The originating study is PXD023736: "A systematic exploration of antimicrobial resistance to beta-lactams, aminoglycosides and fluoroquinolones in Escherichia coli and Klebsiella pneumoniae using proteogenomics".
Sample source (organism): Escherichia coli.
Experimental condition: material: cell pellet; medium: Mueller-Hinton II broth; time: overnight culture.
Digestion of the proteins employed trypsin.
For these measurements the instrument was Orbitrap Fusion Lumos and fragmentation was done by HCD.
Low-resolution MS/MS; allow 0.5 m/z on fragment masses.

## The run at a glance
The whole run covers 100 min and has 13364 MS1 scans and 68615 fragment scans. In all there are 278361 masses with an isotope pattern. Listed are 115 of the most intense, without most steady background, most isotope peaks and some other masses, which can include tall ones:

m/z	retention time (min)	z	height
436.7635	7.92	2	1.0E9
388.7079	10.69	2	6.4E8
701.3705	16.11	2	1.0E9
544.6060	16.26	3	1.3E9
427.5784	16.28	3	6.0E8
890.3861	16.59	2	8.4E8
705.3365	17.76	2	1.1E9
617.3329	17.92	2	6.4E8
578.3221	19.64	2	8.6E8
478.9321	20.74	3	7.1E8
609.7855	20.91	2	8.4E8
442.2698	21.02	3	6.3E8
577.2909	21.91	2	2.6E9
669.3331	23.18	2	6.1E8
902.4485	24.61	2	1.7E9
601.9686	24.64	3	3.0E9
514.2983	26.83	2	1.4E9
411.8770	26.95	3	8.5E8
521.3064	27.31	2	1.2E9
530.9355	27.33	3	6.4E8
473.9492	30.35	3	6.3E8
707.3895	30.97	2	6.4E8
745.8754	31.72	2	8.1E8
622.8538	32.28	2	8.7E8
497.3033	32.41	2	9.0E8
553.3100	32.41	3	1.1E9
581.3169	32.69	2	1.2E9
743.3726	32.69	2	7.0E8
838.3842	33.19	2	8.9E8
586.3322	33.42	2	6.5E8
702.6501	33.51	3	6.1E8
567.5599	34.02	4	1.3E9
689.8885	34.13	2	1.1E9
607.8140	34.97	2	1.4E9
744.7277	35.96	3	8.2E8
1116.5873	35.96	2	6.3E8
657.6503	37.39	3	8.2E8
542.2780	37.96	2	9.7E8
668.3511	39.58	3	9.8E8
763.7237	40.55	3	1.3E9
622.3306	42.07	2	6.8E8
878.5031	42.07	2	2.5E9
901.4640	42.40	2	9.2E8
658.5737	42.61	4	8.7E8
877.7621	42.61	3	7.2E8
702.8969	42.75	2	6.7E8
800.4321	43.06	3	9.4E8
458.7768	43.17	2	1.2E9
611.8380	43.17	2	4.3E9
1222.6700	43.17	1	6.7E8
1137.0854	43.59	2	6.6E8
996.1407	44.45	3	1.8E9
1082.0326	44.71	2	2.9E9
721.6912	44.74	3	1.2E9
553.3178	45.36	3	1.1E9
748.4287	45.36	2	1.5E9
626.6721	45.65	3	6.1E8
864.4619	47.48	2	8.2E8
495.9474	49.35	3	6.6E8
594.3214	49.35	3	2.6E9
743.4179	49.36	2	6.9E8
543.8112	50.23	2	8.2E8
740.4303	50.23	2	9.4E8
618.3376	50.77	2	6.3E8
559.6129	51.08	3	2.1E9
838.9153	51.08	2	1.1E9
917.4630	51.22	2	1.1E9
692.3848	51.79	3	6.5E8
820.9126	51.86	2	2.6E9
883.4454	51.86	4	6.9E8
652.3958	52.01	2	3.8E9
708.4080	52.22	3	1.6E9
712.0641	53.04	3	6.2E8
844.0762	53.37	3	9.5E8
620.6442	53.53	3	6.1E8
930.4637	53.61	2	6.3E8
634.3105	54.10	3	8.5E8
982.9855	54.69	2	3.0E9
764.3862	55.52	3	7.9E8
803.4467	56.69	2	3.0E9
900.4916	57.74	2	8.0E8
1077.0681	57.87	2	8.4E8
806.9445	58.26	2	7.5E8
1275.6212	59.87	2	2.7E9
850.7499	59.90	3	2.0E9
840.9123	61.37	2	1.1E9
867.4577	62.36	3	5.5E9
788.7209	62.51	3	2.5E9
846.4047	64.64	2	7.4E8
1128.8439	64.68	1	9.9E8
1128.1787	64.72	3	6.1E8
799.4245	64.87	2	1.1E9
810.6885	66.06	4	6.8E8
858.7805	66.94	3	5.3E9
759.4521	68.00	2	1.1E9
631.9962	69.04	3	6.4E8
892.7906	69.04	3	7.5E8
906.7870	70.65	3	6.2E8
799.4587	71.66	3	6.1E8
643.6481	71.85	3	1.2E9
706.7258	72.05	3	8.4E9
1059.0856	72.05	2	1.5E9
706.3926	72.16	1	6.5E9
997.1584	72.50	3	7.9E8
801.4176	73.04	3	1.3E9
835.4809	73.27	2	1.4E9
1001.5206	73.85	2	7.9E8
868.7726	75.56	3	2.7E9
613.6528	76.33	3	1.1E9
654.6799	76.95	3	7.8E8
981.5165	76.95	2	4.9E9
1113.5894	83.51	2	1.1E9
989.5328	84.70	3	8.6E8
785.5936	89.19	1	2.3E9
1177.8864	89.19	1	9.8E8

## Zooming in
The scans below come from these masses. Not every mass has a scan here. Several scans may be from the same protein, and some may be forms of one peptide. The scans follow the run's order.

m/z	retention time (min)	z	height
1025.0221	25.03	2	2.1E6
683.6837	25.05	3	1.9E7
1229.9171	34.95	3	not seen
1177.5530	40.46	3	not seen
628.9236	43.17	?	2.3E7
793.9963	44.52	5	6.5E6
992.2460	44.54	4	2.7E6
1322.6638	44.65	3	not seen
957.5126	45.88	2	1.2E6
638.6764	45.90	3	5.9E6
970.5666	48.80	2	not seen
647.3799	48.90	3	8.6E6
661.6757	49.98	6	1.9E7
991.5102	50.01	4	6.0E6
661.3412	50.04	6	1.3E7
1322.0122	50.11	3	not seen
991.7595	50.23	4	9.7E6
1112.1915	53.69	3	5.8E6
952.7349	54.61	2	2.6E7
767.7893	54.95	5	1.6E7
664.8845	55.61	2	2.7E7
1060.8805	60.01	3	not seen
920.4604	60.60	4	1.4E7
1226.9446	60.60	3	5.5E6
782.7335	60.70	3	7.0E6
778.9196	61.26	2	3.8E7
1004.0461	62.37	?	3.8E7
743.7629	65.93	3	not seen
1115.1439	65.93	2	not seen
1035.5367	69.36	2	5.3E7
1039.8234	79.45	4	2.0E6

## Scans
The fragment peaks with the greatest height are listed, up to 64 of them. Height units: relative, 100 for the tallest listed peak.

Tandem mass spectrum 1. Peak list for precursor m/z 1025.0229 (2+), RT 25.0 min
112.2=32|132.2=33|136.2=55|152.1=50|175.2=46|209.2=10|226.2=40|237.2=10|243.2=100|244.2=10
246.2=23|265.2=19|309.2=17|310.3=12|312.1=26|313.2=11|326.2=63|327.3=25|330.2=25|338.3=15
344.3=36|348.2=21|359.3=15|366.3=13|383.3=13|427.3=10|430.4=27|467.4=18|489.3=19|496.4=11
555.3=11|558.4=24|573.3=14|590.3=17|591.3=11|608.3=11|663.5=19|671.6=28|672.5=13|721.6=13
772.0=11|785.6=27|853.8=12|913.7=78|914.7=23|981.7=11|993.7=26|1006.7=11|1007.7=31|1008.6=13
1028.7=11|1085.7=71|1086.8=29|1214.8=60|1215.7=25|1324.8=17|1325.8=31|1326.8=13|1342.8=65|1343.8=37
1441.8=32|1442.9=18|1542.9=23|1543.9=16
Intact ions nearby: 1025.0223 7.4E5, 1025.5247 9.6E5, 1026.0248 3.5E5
Peak annotations:
175.2: y1
246.2: y2
359.3: y3
430.4: y4
558.4: y5
671.6: y6
785.6: y7
913.7: y8
1028.7: y9
1085.7: y10
1214.8: y11
1342.8: y12
1441.8: y13
721.6: y13(2+)
1542.9: y14
772.0: y14(2+)
853.8: y15(2+)
243.2: b2
344.3: b3
608.3: b5
1324.8: y12-H2O
1325.8: y12-NH3
226.2: b2-NH3
326.2: b3-H2O
489.3: b4-H2O
590.3: b5-H2O
136.2: immonium Y
672.5: y6+i
914.7: y8+i
1086.8: y10+i
1215.7: y11+i
1326.8: y12-NH3+i
1343.8: y12+i
1442.9: y13+i
1543.9: y14+i
Rank 1: NQTYTVQEGDKNLQAIAR - high, 99%
Protein: Probable L,D-transpeptidase YnhG (ynhG, P76193)

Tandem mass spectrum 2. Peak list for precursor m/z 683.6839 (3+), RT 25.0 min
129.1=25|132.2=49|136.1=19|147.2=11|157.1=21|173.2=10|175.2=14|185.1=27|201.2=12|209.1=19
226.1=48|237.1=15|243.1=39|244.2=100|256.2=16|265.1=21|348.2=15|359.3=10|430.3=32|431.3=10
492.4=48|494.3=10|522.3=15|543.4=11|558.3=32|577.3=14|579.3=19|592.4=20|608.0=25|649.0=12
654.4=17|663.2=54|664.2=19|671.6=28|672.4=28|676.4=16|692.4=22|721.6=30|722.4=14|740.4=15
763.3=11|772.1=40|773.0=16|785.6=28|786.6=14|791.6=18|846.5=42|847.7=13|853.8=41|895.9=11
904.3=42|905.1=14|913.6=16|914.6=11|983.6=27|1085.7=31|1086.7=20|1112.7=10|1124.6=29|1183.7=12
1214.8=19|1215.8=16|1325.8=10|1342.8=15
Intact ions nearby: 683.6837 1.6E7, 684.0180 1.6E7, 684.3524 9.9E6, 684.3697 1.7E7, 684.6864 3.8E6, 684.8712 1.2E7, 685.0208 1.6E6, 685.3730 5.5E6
Same neutral mass as scan 1, at another charge and at about the same time. Shared peaks include scan 1's y7, y8, y10, y11, y12, y13(2+), y14(2+) and y15(2+).
Peak annotations:
175.2: y1
359.3: y3
430.3: y4
558.3: y5
785.6: y7
913.6: y8
1085.7: y10
543.4: y10(2+)
1214.8: y11
608.0: y11(2+)
1342.8: y12
721.6: y13(2+)
772.1: y14(2+)
853.8: y15(2+)
904.3: y16(2+)
243.1: b2
157.1: y1-H2O
654.4: y6-NH3
226.1: b2-NH3
671.6: y6 or y12(2+)
136.1: immonium Y
431.3: y4+i
786.6: y7+i
914.6: y8+i
1086.7: y10+i
1215.8: y11+i
Rank 1: NQTYTVQEGDKNLQAIAR - high, 99%
Protein: Probable L,D-transpeptidase YnhG (ynhG, P76193)

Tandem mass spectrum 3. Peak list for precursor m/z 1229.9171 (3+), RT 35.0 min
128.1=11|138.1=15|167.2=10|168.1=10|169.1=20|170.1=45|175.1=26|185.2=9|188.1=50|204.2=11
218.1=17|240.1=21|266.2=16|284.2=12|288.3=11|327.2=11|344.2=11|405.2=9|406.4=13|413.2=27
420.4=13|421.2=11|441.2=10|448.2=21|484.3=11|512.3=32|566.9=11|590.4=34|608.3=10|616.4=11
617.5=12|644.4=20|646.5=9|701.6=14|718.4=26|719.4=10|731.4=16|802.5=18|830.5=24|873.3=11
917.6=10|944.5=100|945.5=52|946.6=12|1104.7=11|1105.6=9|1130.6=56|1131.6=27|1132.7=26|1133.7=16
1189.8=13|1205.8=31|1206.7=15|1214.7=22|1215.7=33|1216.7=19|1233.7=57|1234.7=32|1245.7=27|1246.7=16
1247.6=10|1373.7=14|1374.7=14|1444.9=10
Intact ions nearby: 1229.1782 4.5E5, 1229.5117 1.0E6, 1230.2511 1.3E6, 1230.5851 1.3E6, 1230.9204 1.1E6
Peak annotations:
175.1: y1
288.3: y2
590.4: y5
718.4: y6
944.5: y8
1130.6: y10
1245.7: y11
1373.7: y12
448.2: b4
644.4: b6
731.4: b7
830.5: b8
917.6: b9
566.9: b12(2+)
1233.7: b13
617.5: b13(2+)
701.6: b15(2+)
873.3: b19(2+)
1215.7: b13-H2O
616.4: a6
802.5: a8
719.4: y6+i
945.5: y8+i
1131.6: y10+i
1234.7: b13+i
1246.7: y11+i
1374.7: y12+i
Rank 1: RAGYPVSVSSGATPAASNAPSVESAQN(deam)GEPEQGNMLR - fairly high, 95%
Protein: Probable L,D-transpeptidase YnhG (ynhG, P76193)

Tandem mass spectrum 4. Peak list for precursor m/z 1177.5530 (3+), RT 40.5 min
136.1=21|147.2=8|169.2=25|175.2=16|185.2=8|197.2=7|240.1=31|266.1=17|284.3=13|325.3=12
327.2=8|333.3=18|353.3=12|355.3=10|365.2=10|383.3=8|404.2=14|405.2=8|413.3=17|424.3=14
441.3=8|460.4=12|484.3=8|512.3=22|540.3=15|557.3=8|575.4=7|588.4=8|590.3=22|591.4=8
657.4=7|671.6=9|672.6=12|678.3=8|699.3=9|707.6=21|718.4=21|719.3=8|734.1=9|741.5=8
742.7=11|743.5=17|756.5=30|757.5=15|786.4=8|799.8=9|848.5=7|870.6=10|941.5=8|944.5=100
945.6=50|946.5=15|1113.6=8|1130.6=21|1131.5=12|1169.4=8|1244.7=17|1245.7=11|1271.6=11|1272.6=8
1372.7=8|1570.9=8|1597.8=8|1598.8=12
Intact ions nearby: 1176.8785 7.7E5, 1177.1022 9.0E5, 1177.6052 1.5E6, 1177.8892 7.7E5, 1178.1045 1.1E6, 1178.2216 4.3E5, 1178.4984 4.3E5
Compared with scan 3, this peptide measures about 157.09 Da lighter. The peaks in common include that scan's y1, y5, y6, y8 and y10.
Peak annotations:
175.2: y1
590.3: y5
718.4: y6
424.3: y7(2+)
944.5: y8
1130.6: y10
1244.7: y11
1372.7: y12
575.4: b6
848.5: b9
1113.6: y10-NH3
557.3: b6-H2O
657.4: b7-NH3
743.5: b8-H2O
460.4: a5
136.1: immonium Y
591.4: y5+i
719.3: y6+i
945.6: y8+i
1131.5: y10+i
Rank 1: AGYPVSVSSGATPAASNAPSVESAQNGEPEQGNMLR - fairly high, 90%
Protein: Probable L,D-transpeptidase YnhG (ynhG, P76193)

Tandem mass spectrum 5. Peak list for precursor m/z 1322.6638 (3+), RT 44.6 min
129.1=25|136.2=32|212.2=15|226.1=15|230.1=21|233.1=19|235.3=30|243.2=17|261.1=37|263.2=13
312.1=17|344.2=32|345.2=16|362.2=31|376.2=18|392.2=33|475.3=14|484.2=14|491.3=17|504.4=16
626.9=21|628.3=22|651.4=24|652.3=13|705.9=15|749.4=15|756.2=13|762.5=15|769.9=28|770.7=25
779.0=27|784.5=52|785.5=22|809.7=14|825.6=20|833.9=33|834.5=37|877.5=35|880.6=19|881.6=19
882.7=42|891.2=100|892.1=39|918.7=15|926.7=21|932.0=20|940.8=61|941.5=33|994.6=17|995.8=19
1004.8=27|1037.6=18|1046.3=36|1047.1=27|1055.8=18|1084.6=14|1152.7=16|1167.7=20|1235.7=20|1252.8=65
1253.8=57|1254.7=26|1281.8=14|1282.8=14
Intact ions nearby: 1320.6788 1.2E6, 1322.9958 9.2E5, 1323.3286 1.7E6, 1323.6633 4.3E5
Peak annotations:
261.1: y2
376.2: y3
504.4: y4
651.4: y5
880.6: y7
1084.6: y9
1252.8: y11
626.9: y11(2+)
263.2: b2
392.2: b3
491.3: b4
628.3: b5
784.5: b6
994.6: b8
1152.7: b10
1281.8: b11
705.9: b12(2+)
769.9: b13(2+)
833.9: b14(2+)
891.2: b15(2+)
940.8: b16(2+)
1004.8: b17(2+)
129.1: y1-H2O
243.2: y2-H2O
762.5: y6-NH3
1046.3: b18-H2O(2+)
235.3: a2
1235.7: y11-NH3 or y32(3+)
136.2: immonium Y
652.3: y5+i
785.5: b6+i
1253.8: y11+i
1282.8: b11+i
Rank 1: YVEVHRPLSAEEQQNVQTMPYTLPAGFTQFKDNK - fairly high, 90%
Protein: Probable L,D-transpeptidase YnhG (ynhG, P76193)

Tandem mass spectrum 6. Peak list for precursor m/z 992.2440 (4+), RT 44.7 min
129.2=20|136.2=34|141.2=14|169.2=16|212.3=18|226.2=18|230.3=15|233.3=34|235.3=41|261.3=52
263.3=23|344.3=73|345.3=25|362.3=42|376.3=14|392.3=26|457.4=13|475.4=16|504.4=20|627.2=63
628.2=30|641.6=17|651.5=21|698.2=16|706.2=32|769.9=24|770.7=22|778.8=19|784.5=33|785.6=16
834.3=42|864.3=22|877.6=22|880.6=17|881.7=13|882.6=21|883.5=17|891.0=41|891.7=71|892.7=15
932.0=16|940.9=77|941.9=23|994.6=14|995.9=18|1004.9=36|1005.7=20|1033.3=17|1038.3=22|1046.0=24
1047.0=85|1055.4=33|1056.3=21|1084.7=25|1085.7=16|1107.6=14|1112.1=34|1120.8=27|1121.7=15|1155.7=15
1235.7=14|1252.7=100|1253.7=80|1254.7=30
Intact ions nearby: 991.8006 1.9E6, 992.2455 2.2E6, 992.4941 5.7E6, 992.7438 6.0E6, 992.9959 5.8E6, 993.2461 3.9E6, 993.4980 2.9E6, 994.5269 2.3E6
Same neutral mass as scan 5, in a different charge state and at about the same time. Recurring here: scan 5's y2, y3, y4, y5, y7, y9, y11 and y11(2+).
Peak annotations:
261.3: y2
376.3: y3
504.4: y4
651.5: y5
880.6: y7
1084.7: y9
1155.7: y10
1252.7: y11
627.2: y11(2+)
263.3: b2
392.3: b3
784.5: b6
994.6: b8
641.6: b11(2+)
706.2: b12(2+)
769.9: b13(2+)
891.0: b15(2+)
940.9: b16(2+)
1004.9: b17(2+)
1055.4: b18(2+)
1120.8: b19(2+)
129.2: y1-H2O
235.3: a2
834.3: b14(2+) or b21(3+)
1235.7: y11-NH3 or y32(3+)
136.2: immonium Y
785.6: b6+i
1085.7: y9+i
1253.7: y11+i
Rank 1: YVEVHRPLSAEEQQNVQTMPYTLPAGFTQFKDNK - high, 99%
Protein: Probable L,D-transpeptidase YnhG (ynhG, P76193)

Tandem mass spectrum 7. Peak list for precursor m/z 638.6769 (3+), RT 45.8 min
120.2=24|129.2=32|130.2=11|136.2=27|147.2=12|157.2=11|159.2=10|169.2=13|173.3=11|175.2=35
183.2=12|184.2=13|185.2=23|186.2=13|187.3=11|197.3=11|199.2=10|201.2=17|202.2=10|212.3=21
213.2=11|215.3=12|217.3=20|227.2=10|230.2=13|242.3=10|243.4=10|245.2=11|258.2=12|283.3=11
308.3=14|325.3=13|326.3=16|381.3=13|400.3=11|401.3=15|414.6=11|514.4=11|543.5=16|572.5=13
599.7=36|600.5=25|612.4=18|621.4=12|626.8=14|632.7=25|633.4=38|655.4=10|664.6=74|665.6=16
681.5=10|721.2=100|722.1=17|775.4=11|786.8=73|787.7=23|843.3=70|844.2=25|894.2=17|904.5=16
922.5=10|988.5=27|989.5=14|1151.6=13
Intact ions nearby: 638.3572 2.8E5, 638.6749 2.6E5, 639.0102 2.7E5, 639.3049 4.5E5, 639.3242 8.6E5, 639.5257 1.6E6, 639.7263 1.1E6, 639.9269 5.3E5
Peak annotations:
175.2: y1
401.3: y3
201.2: y3(2+)
514.4: y4
543.5: y9(2+)
599.7: y10(2+)
664.6: y11(2+)
721.2: y12(2+)
786.8: y13(2+)
843.3: y14(2+)
230.2: b2
326.3: b3-NH3
632.7: prec-H2O(3+)
Rank 1: QTLMLELQEASRLPER - high, 99%
Protein: Arabinose 5-phosphate isomerase GutQ (gutQ, Q8X4S5)

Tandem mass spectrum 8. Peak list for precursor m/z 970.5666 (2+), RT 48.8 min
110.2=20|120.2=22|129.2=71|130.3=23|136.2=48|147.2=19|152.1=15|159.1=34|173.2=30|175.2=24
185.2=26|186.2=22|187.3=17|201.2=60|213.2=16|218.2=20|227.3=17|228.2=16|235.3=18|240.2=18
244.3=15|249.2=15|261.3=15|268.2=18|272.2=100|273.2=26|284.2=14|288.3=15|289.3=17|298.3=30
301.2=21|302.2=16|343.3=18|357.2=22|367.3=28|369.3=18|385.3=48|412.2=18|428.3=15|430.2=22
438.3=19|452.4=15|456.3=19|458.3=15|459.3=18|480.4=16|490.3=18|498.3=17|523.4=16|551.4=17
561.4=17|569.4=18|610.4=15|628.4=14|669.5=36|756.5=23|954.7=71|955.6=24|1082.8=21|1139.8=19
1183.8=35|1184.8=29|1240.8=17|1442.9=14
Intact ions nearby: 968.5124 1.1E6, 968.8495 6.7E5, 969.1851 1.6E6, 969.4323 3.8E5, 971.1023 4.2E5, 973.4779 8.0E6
Peak annotations:
147.2: y1
218.2: y2
289.3: y3
459.3: y5
669.5: y7
756.5: y8
954.7: y10
1082.8: y11
1139.8: y12
1240.8: y13
1442.9: y15
201.2: b2
272.2: b3
385.3: b4
498.3: b5
569.4: b6
129.2: y1-H2O
367.3: b4-H2O
480.4: b5-H2O
551.4: b6-H2O
173.2: a2
244.3: a3
357.2: a4
955.6: y10+i
Rank 1: SIALLAMTGKPTSPLGLAAK - high, 99%
Protein: Arabinose 5-phosphate isomerase GutQ (gutQ, Q8X4S5)

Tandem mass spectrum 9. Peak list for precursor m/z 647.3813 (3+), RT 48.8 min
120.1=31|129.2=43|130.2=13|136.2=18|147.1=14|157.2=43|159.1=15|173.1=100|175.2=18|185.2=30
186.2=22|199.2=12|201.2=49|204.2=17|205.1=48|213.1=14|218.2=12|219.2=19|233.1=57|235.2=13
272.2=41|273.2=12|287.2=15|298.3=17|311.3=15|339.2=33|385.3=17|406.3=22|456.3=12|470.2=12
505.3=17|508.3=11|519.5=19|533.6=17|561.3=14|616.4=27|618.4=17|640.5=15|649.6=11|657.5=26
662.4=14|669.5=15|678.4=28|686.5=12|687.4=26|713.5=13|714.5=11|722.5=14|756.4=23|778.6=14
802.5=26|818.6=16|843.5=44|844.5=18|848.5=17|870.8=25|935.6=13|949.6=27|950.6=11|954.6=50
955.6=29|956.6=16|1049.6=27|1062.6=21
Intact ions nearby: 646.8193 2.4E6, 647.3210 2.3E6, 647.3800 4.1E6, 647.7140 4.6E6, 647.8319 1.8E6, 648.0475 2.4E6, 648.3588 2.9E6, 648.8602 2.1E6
The same neutral mass as scan 8, in a different charge state and at about the same time. The peaks in common include scan 8's b2, b3, b4, y1, y2, y7, y8 and y10.
Peak annotations:
147.1: y1
218.2: y2
669.5: y7
756.4: y8
954.6: y10
686.5: y14(2+)
778.6: y16(2+)
519.5: y16(3+)
870.8: y18(2+)
201.2: b2
272.2: b3
385.3: b4
129.2: y1-H2O
173.1: a2
955.6: y10+i
Rank 1: SIALLAMTGKPTSPLGLAAK - fairly high, 90%
Protein: Arabinose 5-phosphate isomerase GutQ (gutQ, Q8X4S5)

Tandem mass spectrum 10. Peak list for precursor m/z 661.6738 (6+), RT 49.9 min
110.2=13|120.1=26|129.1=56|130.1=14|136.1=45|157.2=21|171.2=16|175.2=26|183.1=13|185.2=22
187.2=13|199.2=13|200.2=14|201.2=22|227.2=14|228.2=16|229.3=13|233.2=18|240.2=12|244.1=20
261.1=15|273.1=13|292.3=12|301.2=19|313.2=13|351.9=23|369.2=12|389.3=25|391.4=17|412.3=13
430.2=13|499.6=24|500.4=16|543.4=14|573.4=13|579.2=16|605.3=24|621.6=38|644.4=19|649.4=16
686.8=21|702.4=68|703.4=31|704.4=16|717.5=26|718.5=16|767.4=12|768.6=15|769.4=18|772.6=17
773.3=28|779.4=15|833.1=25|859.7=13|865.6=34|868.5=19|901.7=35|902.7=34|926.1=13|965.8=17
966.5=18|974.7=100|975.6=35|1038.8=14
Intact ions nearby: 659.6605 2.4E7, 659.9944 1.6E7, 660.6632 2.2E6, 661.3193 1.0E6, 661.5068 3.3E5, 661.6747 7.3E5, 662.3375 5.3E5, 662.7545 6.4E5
Peak annotations:
175.2: y1
768.6: y12(2+)
926.1: y15(2+)
974.7: y16(2+)
1038.8: y17(2+)
865.6: y21(3+)
717.5: b7
901.7: b9
543.4: b11(2+)
621.6: b13(2+) or y10(2+)
833.1: y20(3+) or y13(2+)
110.2: immonium H
120.1: immonium F
136.1: immonium Y
718.5: b7+i
Rank 1: KTSSLSILAIAGVEPYQEKPGEEYMNEAQLAHFRR isolated at M+2 - medium, 65%; KTSSLSILAIAGVEPYQEKPGEEYMN(deam)EAQLAHFRR isolated at M+1 - very low, 10%; KTSSLSILAIAGVEPYQ(deam)EKPGEEYMNEAQLAHFRR isolated at M+1 - very low, 5%; KTSSLSILAIAGVEPYQEKPGEEYMNEAQ(deam)LAHFRR isolated at M+1 - very low, 5%
Deamidation and a 13C precursor both add about 1 Da.
Protein: RNA polymerase-binding transcription factor DksA (dksA, P0ABS3)

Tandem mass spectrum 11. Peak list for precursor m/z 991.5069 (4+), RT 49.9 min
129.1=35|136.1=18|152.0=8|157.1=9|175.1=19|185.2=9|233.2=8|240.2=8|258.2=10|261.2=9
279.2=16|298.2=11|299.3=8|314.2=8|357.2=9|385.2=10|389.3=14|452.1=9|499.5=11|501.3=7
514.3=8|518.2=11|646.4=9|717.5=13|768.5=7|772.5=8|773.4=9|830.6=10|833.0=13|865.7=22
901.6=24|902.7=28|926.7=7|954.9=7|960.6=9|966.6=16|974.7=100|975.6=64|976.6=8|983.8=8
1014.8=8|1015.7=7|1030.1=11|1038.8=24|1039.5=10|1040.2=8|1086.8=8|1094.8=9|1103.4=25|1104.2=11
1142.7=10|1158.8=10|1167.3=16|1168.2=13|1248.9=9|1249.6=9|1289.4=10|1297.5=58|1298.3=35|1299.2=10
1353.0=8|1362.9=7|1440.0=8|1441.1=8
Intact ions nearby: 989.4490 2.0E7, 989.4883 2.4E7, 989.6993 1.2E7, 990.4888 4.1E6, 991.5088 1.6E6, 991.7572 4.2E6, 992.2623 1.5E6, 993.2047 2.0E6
Peak annotations:
175.1: y1
768.5: y12(2+)
974.7: y16(2+)
1038.8: y17(2+)
1103.4: y18(2+)
1167.3: y19(2+)
1248.9: y20(2+)
1297.5: y21(2+)
717.5: b7
830.6: b8
901.6: b9
1014.8: b10
1142.7: b12
157.1: y1-H2O
314.2: y2-NH3
833.0: y20(3+) or y13(2+)
136.1: immonium Y
Rank 1: KTSSLSILAIAGVEPYQEKPGEEYMNEAQLAHFRR - fairly high, 90%
Protein: RNA polymerase-binding transcription factor DksA (dksA, P0ABS3)

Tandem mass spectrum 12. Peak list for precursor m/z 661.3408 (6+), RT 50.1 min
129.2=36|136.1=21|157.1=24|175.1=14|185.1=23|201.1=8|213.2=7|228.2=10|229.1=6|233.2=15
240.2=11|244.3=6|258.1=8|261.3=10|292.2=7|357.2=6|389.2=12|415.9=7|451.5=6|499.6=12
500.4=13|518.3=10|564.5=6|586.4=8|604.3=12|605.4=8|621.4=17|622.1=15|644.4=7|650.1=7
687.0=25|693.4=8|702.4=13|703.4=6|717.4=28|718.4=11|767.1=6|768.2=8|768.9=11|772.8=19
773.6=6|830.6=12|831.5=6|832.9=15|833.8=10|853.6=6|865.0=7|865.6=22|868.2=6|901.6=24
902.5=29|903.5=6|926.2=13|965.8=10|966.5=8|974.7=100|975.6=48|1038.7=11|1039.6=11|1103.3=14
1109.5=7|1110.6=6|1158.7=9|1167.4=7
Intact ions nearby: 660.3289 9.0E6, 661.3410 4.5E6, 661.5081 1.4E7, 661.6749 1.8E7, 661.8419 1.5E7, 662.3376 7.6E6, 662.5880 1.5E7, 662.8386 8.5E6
Same neutral mass as scan 11, in a different charge state and at about the same time. Shared peaks include scan 11's b7, b8, b9, y1, y16(2+), y17(2+) and y18(2+).
Peak annotations:
175.1: y1
564.5: y9(2+)
926.2: y15(2+)
974.7: y16(2+)
1038.7: y17(2+)
1103.3: y18(2+)
604.3: b6
717.4: b7
830.6: b8
415.9: b8(2+)
901.6: b9
451.5: b9(2+)
157.1: y1-H2O
1109.5: y9-H2O
213.2: b2-NH3
586.4: b6-H2O
621.4: b13(2+) or y10(2+)
687.0: y11(2+) or y17-H2O(3+)
832.9: y13(2+) or y20(3+)
136.1: immonium Y
718.4: b7+i
831.5: b8+i
Rank 1: KTSSLSILAIAGVEPYQEKPGEEYMNEAQLAHFRR - high, 99%
Protein: RNA polymerase-binding transcription factor DksA (dksA, P0ABS3)

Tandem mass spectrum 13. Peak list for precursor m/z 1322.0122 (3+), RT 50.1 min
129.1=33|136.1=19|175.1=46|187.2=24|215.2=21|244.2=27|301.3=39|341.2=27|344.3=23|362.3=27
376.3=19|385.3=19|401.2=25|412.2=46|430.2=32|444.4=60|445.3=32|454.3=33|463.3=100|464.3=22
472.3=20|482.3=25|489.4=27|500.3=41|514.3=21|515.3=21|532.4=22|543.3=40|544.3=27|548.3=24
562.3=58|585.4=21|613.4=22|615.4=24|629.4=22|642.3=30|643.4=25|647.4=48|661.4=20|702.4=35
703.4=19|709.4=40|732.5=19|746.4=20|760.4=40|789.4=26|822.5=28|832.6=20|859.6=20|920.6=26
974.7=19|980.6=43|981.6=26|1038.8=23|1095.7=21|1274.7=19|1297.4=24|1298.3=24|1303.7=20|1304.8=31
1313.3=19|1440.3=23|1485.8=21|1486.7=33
Peak annotations: -
Rank 1: unknown

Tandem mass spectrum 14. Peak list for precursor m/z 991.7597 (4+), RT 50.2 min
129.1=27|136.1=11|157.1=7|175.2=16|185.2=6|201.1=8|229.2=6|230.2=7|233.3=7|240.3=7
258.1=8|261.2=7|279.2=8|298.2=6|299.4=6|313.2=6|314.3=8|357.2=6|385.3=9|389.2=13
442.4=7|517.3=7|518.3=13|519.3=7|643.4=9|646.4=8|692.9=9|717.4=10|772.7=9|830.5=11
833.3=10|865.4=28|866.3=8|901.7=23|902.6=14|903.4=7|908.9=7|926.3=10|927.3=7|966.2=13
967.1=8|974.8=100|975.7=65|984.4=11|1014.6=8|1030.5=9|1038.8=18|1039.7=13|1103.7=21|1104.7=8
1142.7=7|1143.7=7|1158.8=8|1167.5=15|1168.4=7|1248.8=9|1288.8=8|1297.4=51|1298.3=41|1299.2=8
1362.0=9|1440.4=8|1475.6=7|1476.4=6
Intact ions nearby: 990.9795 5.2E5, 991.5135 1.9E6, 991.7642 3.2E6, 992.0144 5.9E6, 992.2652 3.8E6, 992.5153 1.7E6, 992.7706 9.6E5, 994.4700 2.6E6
Relative to scan 12, this peptide measures about 1.01 Da heavier. The peaks in common include that scan's b7, b8, b9, y1, y16(2+), y17(2+) and y18(2+).
Peak annotations:
175.2: y1
974.8: y16(2+)
1038.8: y17(2+)
1103.7: y18(2+)
1167.5: y19(2+)
1297.4: y21(2+)
1440.4: y24(2+)
1475.6: y25(2+)
984.4: y25(3+)
230.2: b2
517.3: b5
717.4: b7
830.5: b8
901.7: b9
1014.6: b10
1142.7: b12
1362.0: b25(2+)
157.1: y1-H2O
313.2: y2-H2O
314.3: y2-NH3
1158.8: y19-H2O(2+)
1288.8: y21-H2O(2+)
833.3: y20(3+) or y13(2+)
136.1: immonium Y
902.6: b9+i
Rank 1: KTSSLSILAIAGVEPYQEKPGEEYMN(deam)EAQLAHFRR - medium, 65%; KTSSLSILAIAGVEPYQEKPGEEYMNEAQ(deam)LAHFRR - very low, 25%
Too few site-determining ions to place the modification firmly.
Protein: RNA polymerase-binding transcription factor DksA (dksA, P0ABS3)

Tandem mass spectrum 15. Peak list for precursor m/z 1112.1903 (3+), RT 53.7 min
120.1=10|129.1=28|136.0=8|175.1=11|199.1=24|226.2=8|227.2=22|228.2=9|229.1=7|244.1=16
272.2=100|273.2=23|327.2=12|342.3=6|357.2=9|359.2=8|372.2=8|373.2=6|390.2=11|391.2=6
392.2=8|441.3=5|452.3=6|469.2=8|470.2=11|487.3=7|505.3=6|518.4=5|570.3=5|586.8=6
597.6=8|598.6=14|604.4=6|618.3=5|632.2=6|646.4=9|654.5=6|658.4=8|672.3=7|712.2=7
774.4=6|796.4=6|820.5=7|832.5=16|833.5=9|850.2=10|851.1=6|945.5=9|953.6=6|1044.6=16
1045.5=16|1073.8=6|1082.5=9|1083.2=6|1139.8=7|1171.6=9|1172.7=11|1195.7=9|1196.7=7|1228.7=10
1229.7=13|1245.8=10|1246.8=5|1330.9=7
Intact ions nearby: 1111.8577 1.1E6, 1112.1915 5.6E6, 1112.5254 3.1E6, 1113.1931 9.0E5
Peak annotations:
175.1: y1
390.2: y4
518.4: y5
646.4: y6
832.5: y7
945.5: y8
1171.6: y10
1228.7: y11
1139.8: y20(2+)
1245.8: y22(2+)
227.2: b2
342.3: b3
470.2: b4
1172.7: b10
1195.7: b21(2+)
272.2: y3-NH3
372.2: y4-H2O
452.3: b4-H2O
120.1: immonium F
136.0: immonium Y
833.5: y7+i
Rank 1: LLDQFNNPDN(deam)PYAHYTTTGPEIWQQTGGR - very low, 35%; LLDQFN(deam)NPDNPYAHYTTTGPEIWQQTGGR - very low, 10%; LLDQFNN(deam)PDNPYAHYTTTGPEIWQQTGGR - very low, 5%; LLDQFNNPDNPYAHYTTTGPEIWQQTGGR isolated at M+1 - very low, 5%
Protein: Cysteine synthase B (cysM, P16703), if the peptide is right

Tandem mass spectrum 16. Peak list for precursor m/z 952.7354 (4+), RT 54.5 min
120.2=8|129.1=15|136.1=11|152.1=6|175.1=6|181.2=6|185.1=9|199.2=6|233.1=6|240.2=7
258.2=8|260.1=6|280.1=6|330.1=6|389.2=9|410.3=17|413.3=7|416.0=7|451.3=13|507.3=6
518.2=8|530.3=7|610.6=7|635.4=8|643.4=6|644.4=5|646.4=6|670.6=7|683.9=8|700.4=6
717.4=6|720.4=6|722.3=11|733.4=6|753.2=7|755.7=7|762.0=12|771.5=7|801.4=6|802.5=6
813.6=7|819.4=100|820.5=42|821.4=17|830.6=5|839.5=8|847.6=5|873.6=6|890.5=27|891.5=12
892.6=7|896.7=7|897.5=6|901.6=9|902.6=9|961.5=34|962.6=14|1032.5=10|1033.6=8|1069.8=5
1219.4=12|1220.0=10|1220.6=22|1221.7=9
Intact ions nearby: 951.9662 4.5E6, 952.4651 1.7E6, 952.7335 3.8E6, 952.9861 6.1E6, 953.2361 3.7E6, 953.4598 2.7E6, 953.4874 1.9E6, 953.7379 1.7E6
Peak annotations:
175.1: y1
530.3: y4
643.4: y5
771.5: y6
819.4: y13(2+)
1219.4: y20(2+)
717.4: b7
830.6: b8
416.0: b8(2+)
901.6: b9
451.3: b9(2+)
700.4: b7-NH3
120.2: immonium F
136.1: immonium Y
Rank 1: KTSSLSILAIAGVEPYQEKPGEEYMNEAQLAHFR isolated at M+1 - fairly high, 85%
Protein: RNA polymerase-binding transcription factor DksA (dksA, P0ABS3)

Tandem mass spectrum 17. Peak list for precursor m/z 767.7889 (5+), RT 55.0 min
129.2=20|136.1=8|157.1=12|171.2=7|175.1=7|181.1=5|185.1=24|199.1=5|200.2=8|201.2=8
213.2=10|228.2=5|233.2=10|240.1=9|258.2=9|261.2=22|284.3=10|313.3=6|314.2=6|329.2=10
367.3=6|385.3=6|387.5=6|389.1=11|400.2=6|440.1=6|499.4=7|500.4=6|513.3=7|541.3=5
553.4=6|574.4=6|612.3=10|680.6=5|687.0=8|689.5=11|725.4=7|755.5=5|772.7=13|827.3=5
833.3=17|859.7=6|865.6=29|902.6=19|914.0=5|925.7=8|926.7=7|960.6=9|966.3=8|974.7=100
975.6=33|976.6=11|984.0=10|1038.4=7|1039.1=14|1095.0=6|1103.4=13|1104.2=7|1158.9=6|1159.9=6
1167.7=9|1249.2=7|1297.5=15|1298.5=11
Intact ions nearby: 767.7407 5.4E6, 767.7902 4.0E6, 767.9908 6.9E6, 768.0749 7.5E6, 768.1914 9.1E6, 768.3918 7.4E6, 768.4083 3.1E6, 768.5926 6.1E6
Relative to scan 11, the neutral mass is about 128.09 Da lighter. The peaks in common include that scan's y1, y16(2+), y17(2+) and y18(2+).
Peak annotations:
175.1: y1
400.2: y6(2+)
974.7: y16(2+)
1038.4: y17(2+)
1103.4: y18(2+)
389.1: b4
157.1: y1-H2O
313.3: y2-H2O
171.2: b2-H2O
258.2: b3-H2O
755.5: b8-H2O
984.0: y25(3+) or b19-H2O(2+)
1297.5: y21(2+) or b24(2+)
136.1: immonium Y
Rank 1: TSSLSILAIAGVEPYQEKPGEEYMNEAQLAHFRR - fairly high, 90%
Protein: RNA polymerase-binding transcription factor DksA (dksA, P0ABS3)

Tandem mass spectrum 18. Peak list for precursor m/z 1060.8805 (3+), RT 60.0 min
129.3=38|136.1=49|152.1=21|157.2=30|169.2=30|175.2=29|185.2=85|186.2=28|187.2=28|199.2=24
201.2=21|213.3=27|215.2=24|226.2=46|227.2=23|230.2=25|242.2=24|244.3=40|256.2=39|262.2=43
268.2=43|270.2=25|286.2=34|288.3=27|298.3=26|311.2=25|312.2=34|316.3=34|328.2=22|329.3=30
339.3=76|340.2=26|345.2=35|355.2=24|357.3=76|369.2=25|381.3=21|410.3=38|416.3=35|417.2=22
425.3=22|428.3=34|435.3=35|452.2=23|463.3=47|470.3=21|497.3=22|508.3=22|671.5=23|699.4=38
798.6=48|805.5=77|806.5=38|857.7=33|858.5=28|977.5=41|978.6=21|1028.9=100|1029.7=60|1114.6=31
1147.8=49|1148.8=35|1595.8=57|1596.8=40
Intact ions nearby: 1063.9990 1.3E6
Peak annotations:
175.2: y1
262.2: y2
805.5: y7
977.5: y9
1114.6: y10
1595.8: y15
798.6: y15(2+)
1147.8: y21(2+)
185.2: b2
256.2: b3
357.3: b4
470.3: b5
339.3: b4-H2O
157.2: a2 or y1-H2O
806.5: y7+i
978.6: y9+i
1596.8: y15+i
Rank 1: IAATLASTGTPAFFVHPAEALHGDLGMIESR - fairly high, 90%
Protein: Arabinose 5-phosphate isomerase GutQ (gutQ, Q8X4S5)

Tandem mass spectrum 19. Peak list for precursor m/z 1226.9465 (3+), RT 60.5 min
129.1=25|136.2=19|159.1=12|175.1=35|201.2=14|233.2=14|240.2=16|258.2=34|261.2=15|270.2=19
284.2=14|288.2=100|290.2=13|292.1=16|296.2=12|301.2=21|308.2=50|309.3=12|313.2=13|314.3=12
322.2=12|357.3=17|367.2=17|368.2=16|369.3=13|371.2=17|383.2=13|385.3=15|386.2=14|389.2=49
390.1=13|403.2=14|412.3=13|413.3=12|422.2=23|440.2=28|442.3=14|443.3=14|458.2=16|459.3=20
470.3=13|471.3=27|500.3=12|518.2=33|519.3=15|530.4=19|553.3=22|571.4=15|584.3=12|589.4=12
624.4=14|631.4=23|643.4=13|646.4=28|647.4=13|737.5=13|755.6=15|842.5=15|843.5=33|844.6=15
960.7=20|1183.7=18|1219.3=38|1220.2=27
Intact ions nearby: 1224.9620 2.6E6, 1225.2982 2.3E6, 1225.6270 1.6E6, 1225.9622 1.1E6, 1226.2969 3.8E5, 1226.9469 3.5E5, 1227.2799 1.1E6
Relative to scan 17, the neutral mass is about 156.09 Da lighter. Shared peaks include that scan's b4 and y1. Moved by the same mass, divided by the ion's charge: scan 17's y17(2+) to 960.7 (y16(2+) here).
Peak annotations:
175.1: y1
322.2: y2
459.3: y3
530.4: y4
643.4: y5
842.5: y7
960.7: y16(2+)
1219.3: y20(2+)
389.2: b4
589.4: b6
442.3: y3-NH3
258.2: b3-H2O
371.2: b4-H2O
458.2: b5-H2O
571.4: b6-H2O
136.2: immonium Y
390.1: b4+i
Rank 1: TSSLSILAIAGVEPYQEKPGEEYMNEAQLAHFR - fairly high, 90%
Protein: RNA polymerase-binding transcription factor DksA (dksA, P0ABS3)

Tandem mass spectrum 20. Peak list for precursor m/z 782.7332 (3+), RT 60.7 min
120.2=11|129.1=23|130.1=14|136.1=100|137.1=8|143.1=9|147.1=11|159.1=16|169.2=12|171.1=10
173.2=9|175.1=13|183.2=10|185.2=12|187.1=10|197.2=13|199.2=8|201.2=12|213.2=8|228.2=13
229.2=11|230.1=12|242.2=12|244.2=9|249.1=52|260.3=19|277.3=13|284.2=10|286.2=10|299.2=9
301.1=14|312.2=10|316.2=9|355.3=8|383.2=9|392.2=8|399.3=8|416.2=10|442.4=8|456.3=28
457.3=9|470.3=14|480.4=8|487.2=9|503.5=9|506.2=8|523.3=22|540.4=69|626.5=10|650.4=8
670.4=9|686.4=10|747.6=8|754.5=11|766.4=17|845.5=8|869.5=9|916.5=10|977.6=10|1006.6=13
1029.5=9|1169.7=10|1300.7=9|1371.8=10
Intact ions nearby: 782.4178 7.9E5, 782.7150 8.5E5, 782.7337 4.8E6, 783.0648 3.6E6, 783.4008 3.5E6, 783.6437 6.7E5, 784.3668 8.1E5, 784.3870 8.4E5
Peak annotations:
147.1: y1
260.3: y2
456.3: y4
626.5: y6
754.5: y7
869.5: y8
1006.6: y9
1169.7: y10
1300.7: y11
1371.8: y12
686.4: y12(2+)
277.3: b2
392.2: b3
506.2: b4
129.1: y1-H2O
242.2: y2-H2O
845.5: b8-NH3
1029.5: b10-NH3
249.1: a2
136.1: immonium Y
457.3: y4+i
Rank 1: YLDNADAVLAMYHDQGLPVLK - high, 99%
Protein: 4-hydroxythreonine-4-phosphate dehydrogenase (pdxA, P58713)

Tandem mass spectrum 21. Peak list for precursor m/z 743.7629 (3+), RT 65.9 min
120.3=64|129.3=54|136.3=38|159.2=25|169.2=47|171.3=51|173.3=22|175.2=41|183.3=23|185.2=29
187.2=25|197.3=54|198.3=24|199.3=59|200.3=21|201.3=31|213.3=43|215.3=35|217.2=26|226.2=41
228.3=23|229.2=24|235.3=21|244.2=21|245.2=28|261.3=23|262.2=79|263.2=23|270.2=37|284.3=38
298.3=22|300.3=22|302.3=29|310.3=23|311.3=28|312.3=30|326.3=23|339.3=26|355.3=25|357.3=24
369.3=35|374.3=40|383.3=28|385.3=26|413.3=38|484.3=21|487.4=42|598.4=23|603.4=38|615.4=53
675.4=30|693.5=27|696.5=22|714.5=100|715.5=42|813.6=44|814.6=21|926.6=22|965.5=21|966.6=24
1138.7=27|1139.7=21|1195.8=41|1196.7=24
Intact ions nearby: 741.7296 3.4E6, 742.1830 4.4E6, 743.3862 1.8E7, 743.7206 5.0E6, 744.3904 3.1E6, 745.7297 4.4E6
Peak annotations:
175.2: y1
374.3: y3
487.4: y4
244.2: y4(2+)
615.4: y5
714.5: y6
813.6: y7
926.6: y8
1138.7: y10
1195.8: y11
199.3: b2
312.3: b3
413.3: b4
696.5: b7
171.3: a2
284.3: a3
385.3: a4
598.4: y11(2+) or y5-NH3
715.5: y6+i
814.6: y7+i
1139.7: y10+i
1196.7: y11+i
Rank 1: VVITPGEPAGIGPDLVVQLAQR - fairly high, 90%
Protein: 4-hydroxythreonine-4-phosphate dehydrogenase (pdxA, P58713)

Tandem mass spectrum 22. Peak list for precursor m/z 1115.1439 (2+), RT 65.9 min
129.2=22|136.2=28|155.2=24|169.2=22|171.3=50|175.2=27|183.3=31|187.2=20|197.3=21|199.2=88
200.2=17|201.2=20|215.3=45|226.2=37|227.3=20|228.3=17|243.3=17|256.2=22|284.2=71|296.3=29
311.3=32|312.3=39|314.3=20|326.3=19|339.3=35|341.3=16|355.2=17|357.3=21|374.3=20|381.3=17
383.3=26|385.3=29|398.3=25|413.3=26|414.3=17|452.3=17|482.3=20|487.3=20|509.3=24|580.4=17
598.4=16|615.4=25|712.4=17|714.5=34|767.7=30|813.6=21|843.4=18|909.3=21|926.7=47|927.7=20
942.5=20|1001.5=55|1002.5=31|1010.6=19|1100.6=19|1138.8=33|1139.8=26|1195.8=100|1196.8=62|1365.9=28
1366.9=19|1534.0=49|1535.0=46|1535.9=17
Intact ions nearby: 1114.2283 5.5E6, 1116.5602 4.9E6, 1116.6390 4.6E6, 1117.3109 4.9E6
Same neutral mass as scan 21, in a different charge state and at about the same time. Shared peaks include scan 21's y3, y4, y5, y6, y7, y8, y10 and y11.
Peak annotations:
175.2: y1
374.3: y3
487.3: y4
615.4: y5
714.5: y6
813.6: y7
926.7: y8
1138.8: y10
1195.8: y11
1365.9: y13
1534.0: y15
767.7: y15(2+)
909.3: y18(2+)
199.2: b2
312.3: b3
413.3: b4
357.3: y3-NH3
171.3: a2
284.2: a3
482.3: a5
598.4: y5-NH3 or y11(2+)
927.7: y8+i
1139.8: y10+i
1196.8: y11+i
1366.9: y13+i
1535.0: y15+i
Rank 1: VVITPGEPAGIGPDLVVQLAQR - fairly high, 90%
Protein: 4-hydroxythreonine-4-phosphate dehydrogenase (pdxA, P58713)

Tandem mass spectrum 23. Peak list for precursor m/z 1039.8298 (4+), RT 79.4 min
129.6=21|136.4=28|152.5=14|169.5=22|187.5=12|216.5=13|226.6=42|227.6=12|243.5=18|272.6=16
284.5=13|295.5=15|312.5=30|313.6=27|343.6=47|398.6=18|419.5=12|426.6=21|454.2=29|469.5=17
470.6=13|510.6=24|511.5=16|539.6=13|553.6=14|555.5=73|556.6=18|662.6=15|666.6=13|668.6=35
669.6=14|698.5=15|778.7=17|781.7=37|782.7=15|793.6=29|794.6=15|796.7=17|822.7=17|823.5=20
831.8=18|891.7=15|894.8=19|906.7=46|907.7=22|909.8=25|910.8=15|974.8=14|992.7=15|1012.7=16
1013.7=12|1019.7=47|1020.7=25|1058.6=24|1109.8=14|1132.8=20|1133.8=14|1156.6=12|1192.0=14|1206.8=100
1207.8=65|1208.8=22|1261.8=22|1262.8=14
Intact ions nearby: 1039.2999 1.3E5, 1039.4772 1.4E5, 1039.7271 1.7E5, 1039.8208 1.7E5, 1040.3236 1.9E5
Peak annotations:
343.6: y3
555.5: y5
668.6: y6
781.7: y7
894.8: y8
1109.8: y10
1206.8: y11
1058.6: y20(2+)
1156.6: y22(2+)
1192.0: y23(2+)
419.5: b3
662.6: b6
793.6: b7
906.7: b8
454.2: b8(2+)
1019.7: b9
510.6: b9(2+)
1132.8: b10
831.8: b15(2+)
1012.7: b19-H2O(2+)
1261.8: b11 or b24(2+)
556.6: y5+i
669.6: y6+i
782.7: y7+i
794.6: b7+i
907.7: b8+i
1020.7: b9+i
1133.8: b10+i
1207.8: y11+i
Rank 1: RFDTAAMLILEANNTIAPVPKPGTTITIPSQLLLPDAPR - high, 99%
Protein: Probable L,D-transpeptidase YnhG (ynhG, P76193)

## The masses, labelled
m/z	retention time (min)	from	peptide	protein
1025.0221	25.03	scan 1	NQTYTVQEGDKNLQAIAR	ynhG
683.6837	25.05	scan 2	NQTYTVQEGDKNLQAIAR	ynhG
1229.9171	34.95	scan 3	RAGYPVSVSSGATPAASNAPSVESAQN(deam)GEPEQGNMLR	ynhG
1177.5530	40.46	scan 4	AGYPVSVSSGATPAASNAPSVESAQNGEPEQGNMLR	ynhG
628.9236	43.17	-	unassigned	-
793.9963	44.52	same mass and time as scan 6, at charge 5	YVEVHRPLSAEEQQNVQTMPYTLPAGFTQFKDNK	ynhG
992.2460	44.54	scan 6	YVEVHRPLSAEEQQNVQTMPYTLPAGFTQFKDNK	ynhG
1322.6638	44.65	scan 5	YVEVHRPLSAEEQQNVQTMPYTLPAGFTQFKDNK	ynhG
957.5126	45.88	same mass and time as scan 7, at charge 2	QTLMLELQEASRLPER	gutQ
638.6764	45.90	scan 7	QTLMLELQEASRLPER	gutQ
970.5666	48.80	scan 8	SIALLAMTGKPTSPLGLAAK	gutQ
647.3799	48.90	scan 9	SIALLAMTGKPTSPLGLAAK	gutQ
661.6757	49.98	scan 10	KTSSLSILAIAGVEPYQEKPGEEYMNEAQLAHFRR isolated at M+2 (uncertain)	dksA
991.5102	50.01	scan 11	KTSSLSILAIAGVEPYQEKPGEEYMNEAQLAHFRR	dksA
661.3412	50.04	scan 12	KTSSLSILAIAGVEPYQEKPGEEYMNEAQLAHFRR	dksA
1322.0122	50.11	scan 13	unassigned	-
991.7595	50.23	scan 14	KTSSLSILAIAGVEPYQEKPGEEYMN(deam)EAQLAHFRR (site uncertain)	dksA
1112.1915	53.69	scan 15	LLDQFNNPDN(deam)PYAHYTTTGPEIWQQTGGR (only a guess)	cysM, if the peptide is right
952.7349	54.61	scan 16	KTSSLSILAIAGVEPYQEKPGEEYMNEAQLAHFR isolated at M+1	dksA
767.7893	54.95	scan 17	TSSLSILAIAGVEPYQEKPGEEYMNEAQLAHFRR	dksA
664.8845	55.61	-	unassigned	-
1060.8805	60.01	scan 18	IAATLASTGTPAFFVHPAEALHGDLGMIESR	gutQ
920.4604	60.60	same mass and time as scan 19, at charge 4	TSSLSILAIAGVEPYQEKPGEEYMNEAQLAHFR	dksA
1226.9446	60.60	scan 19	TSSLSILAIAGVEPYQEKPGEEYMNEAQLAHFR	dksA
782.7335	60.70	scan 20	YLDNADAVLAMYHDQGLPVLK	pdxA
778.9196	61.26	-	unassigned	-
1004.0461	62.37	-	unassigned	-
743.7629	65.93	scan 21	VVITPGEPAGIGPDLVVQLAQR	pdxA
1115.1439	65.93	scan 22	VVITPGEPAGIGPDLVVQLAQR	pdxA
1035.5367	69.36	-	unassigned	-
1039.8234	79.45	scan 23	RFDTAAMLILEANNTIAPVPKPGTTITIPSQLLLPDAPR	ynhG

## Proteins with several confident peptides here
- Scans 1, 2, 3, 4, 5, 6 and 23: 5 peptides of Probable L,D-transpeptidase YnhG (ynhG, P76193). These scans cover residues 39-95, 248-281 and 295-331 of its 334 residues.
- Scans 7, 8, 9 and 18: 3 peptides of Arabinose 5-phosphate isomerase GutQ (gutQ, Q8X4S5). These scans cover residues 11-26, 60-90 and 116-135 of its 321 residues.
- Scans 10, 11, 12, 14, 16, 17 and 19: 4 peptides of RNA polymerase-binding transcription factor DksA (dksA, P0ABS3). These scans cover residues 8-42 of its 151 residues.
- Scans 20, 21 and 22: 2 peptides of 4-hydroxythreonine-4-phosphate dehydrogenase (pdxA, P58713). These scans cover residues 7-28 and 254-274 of its 329 residues.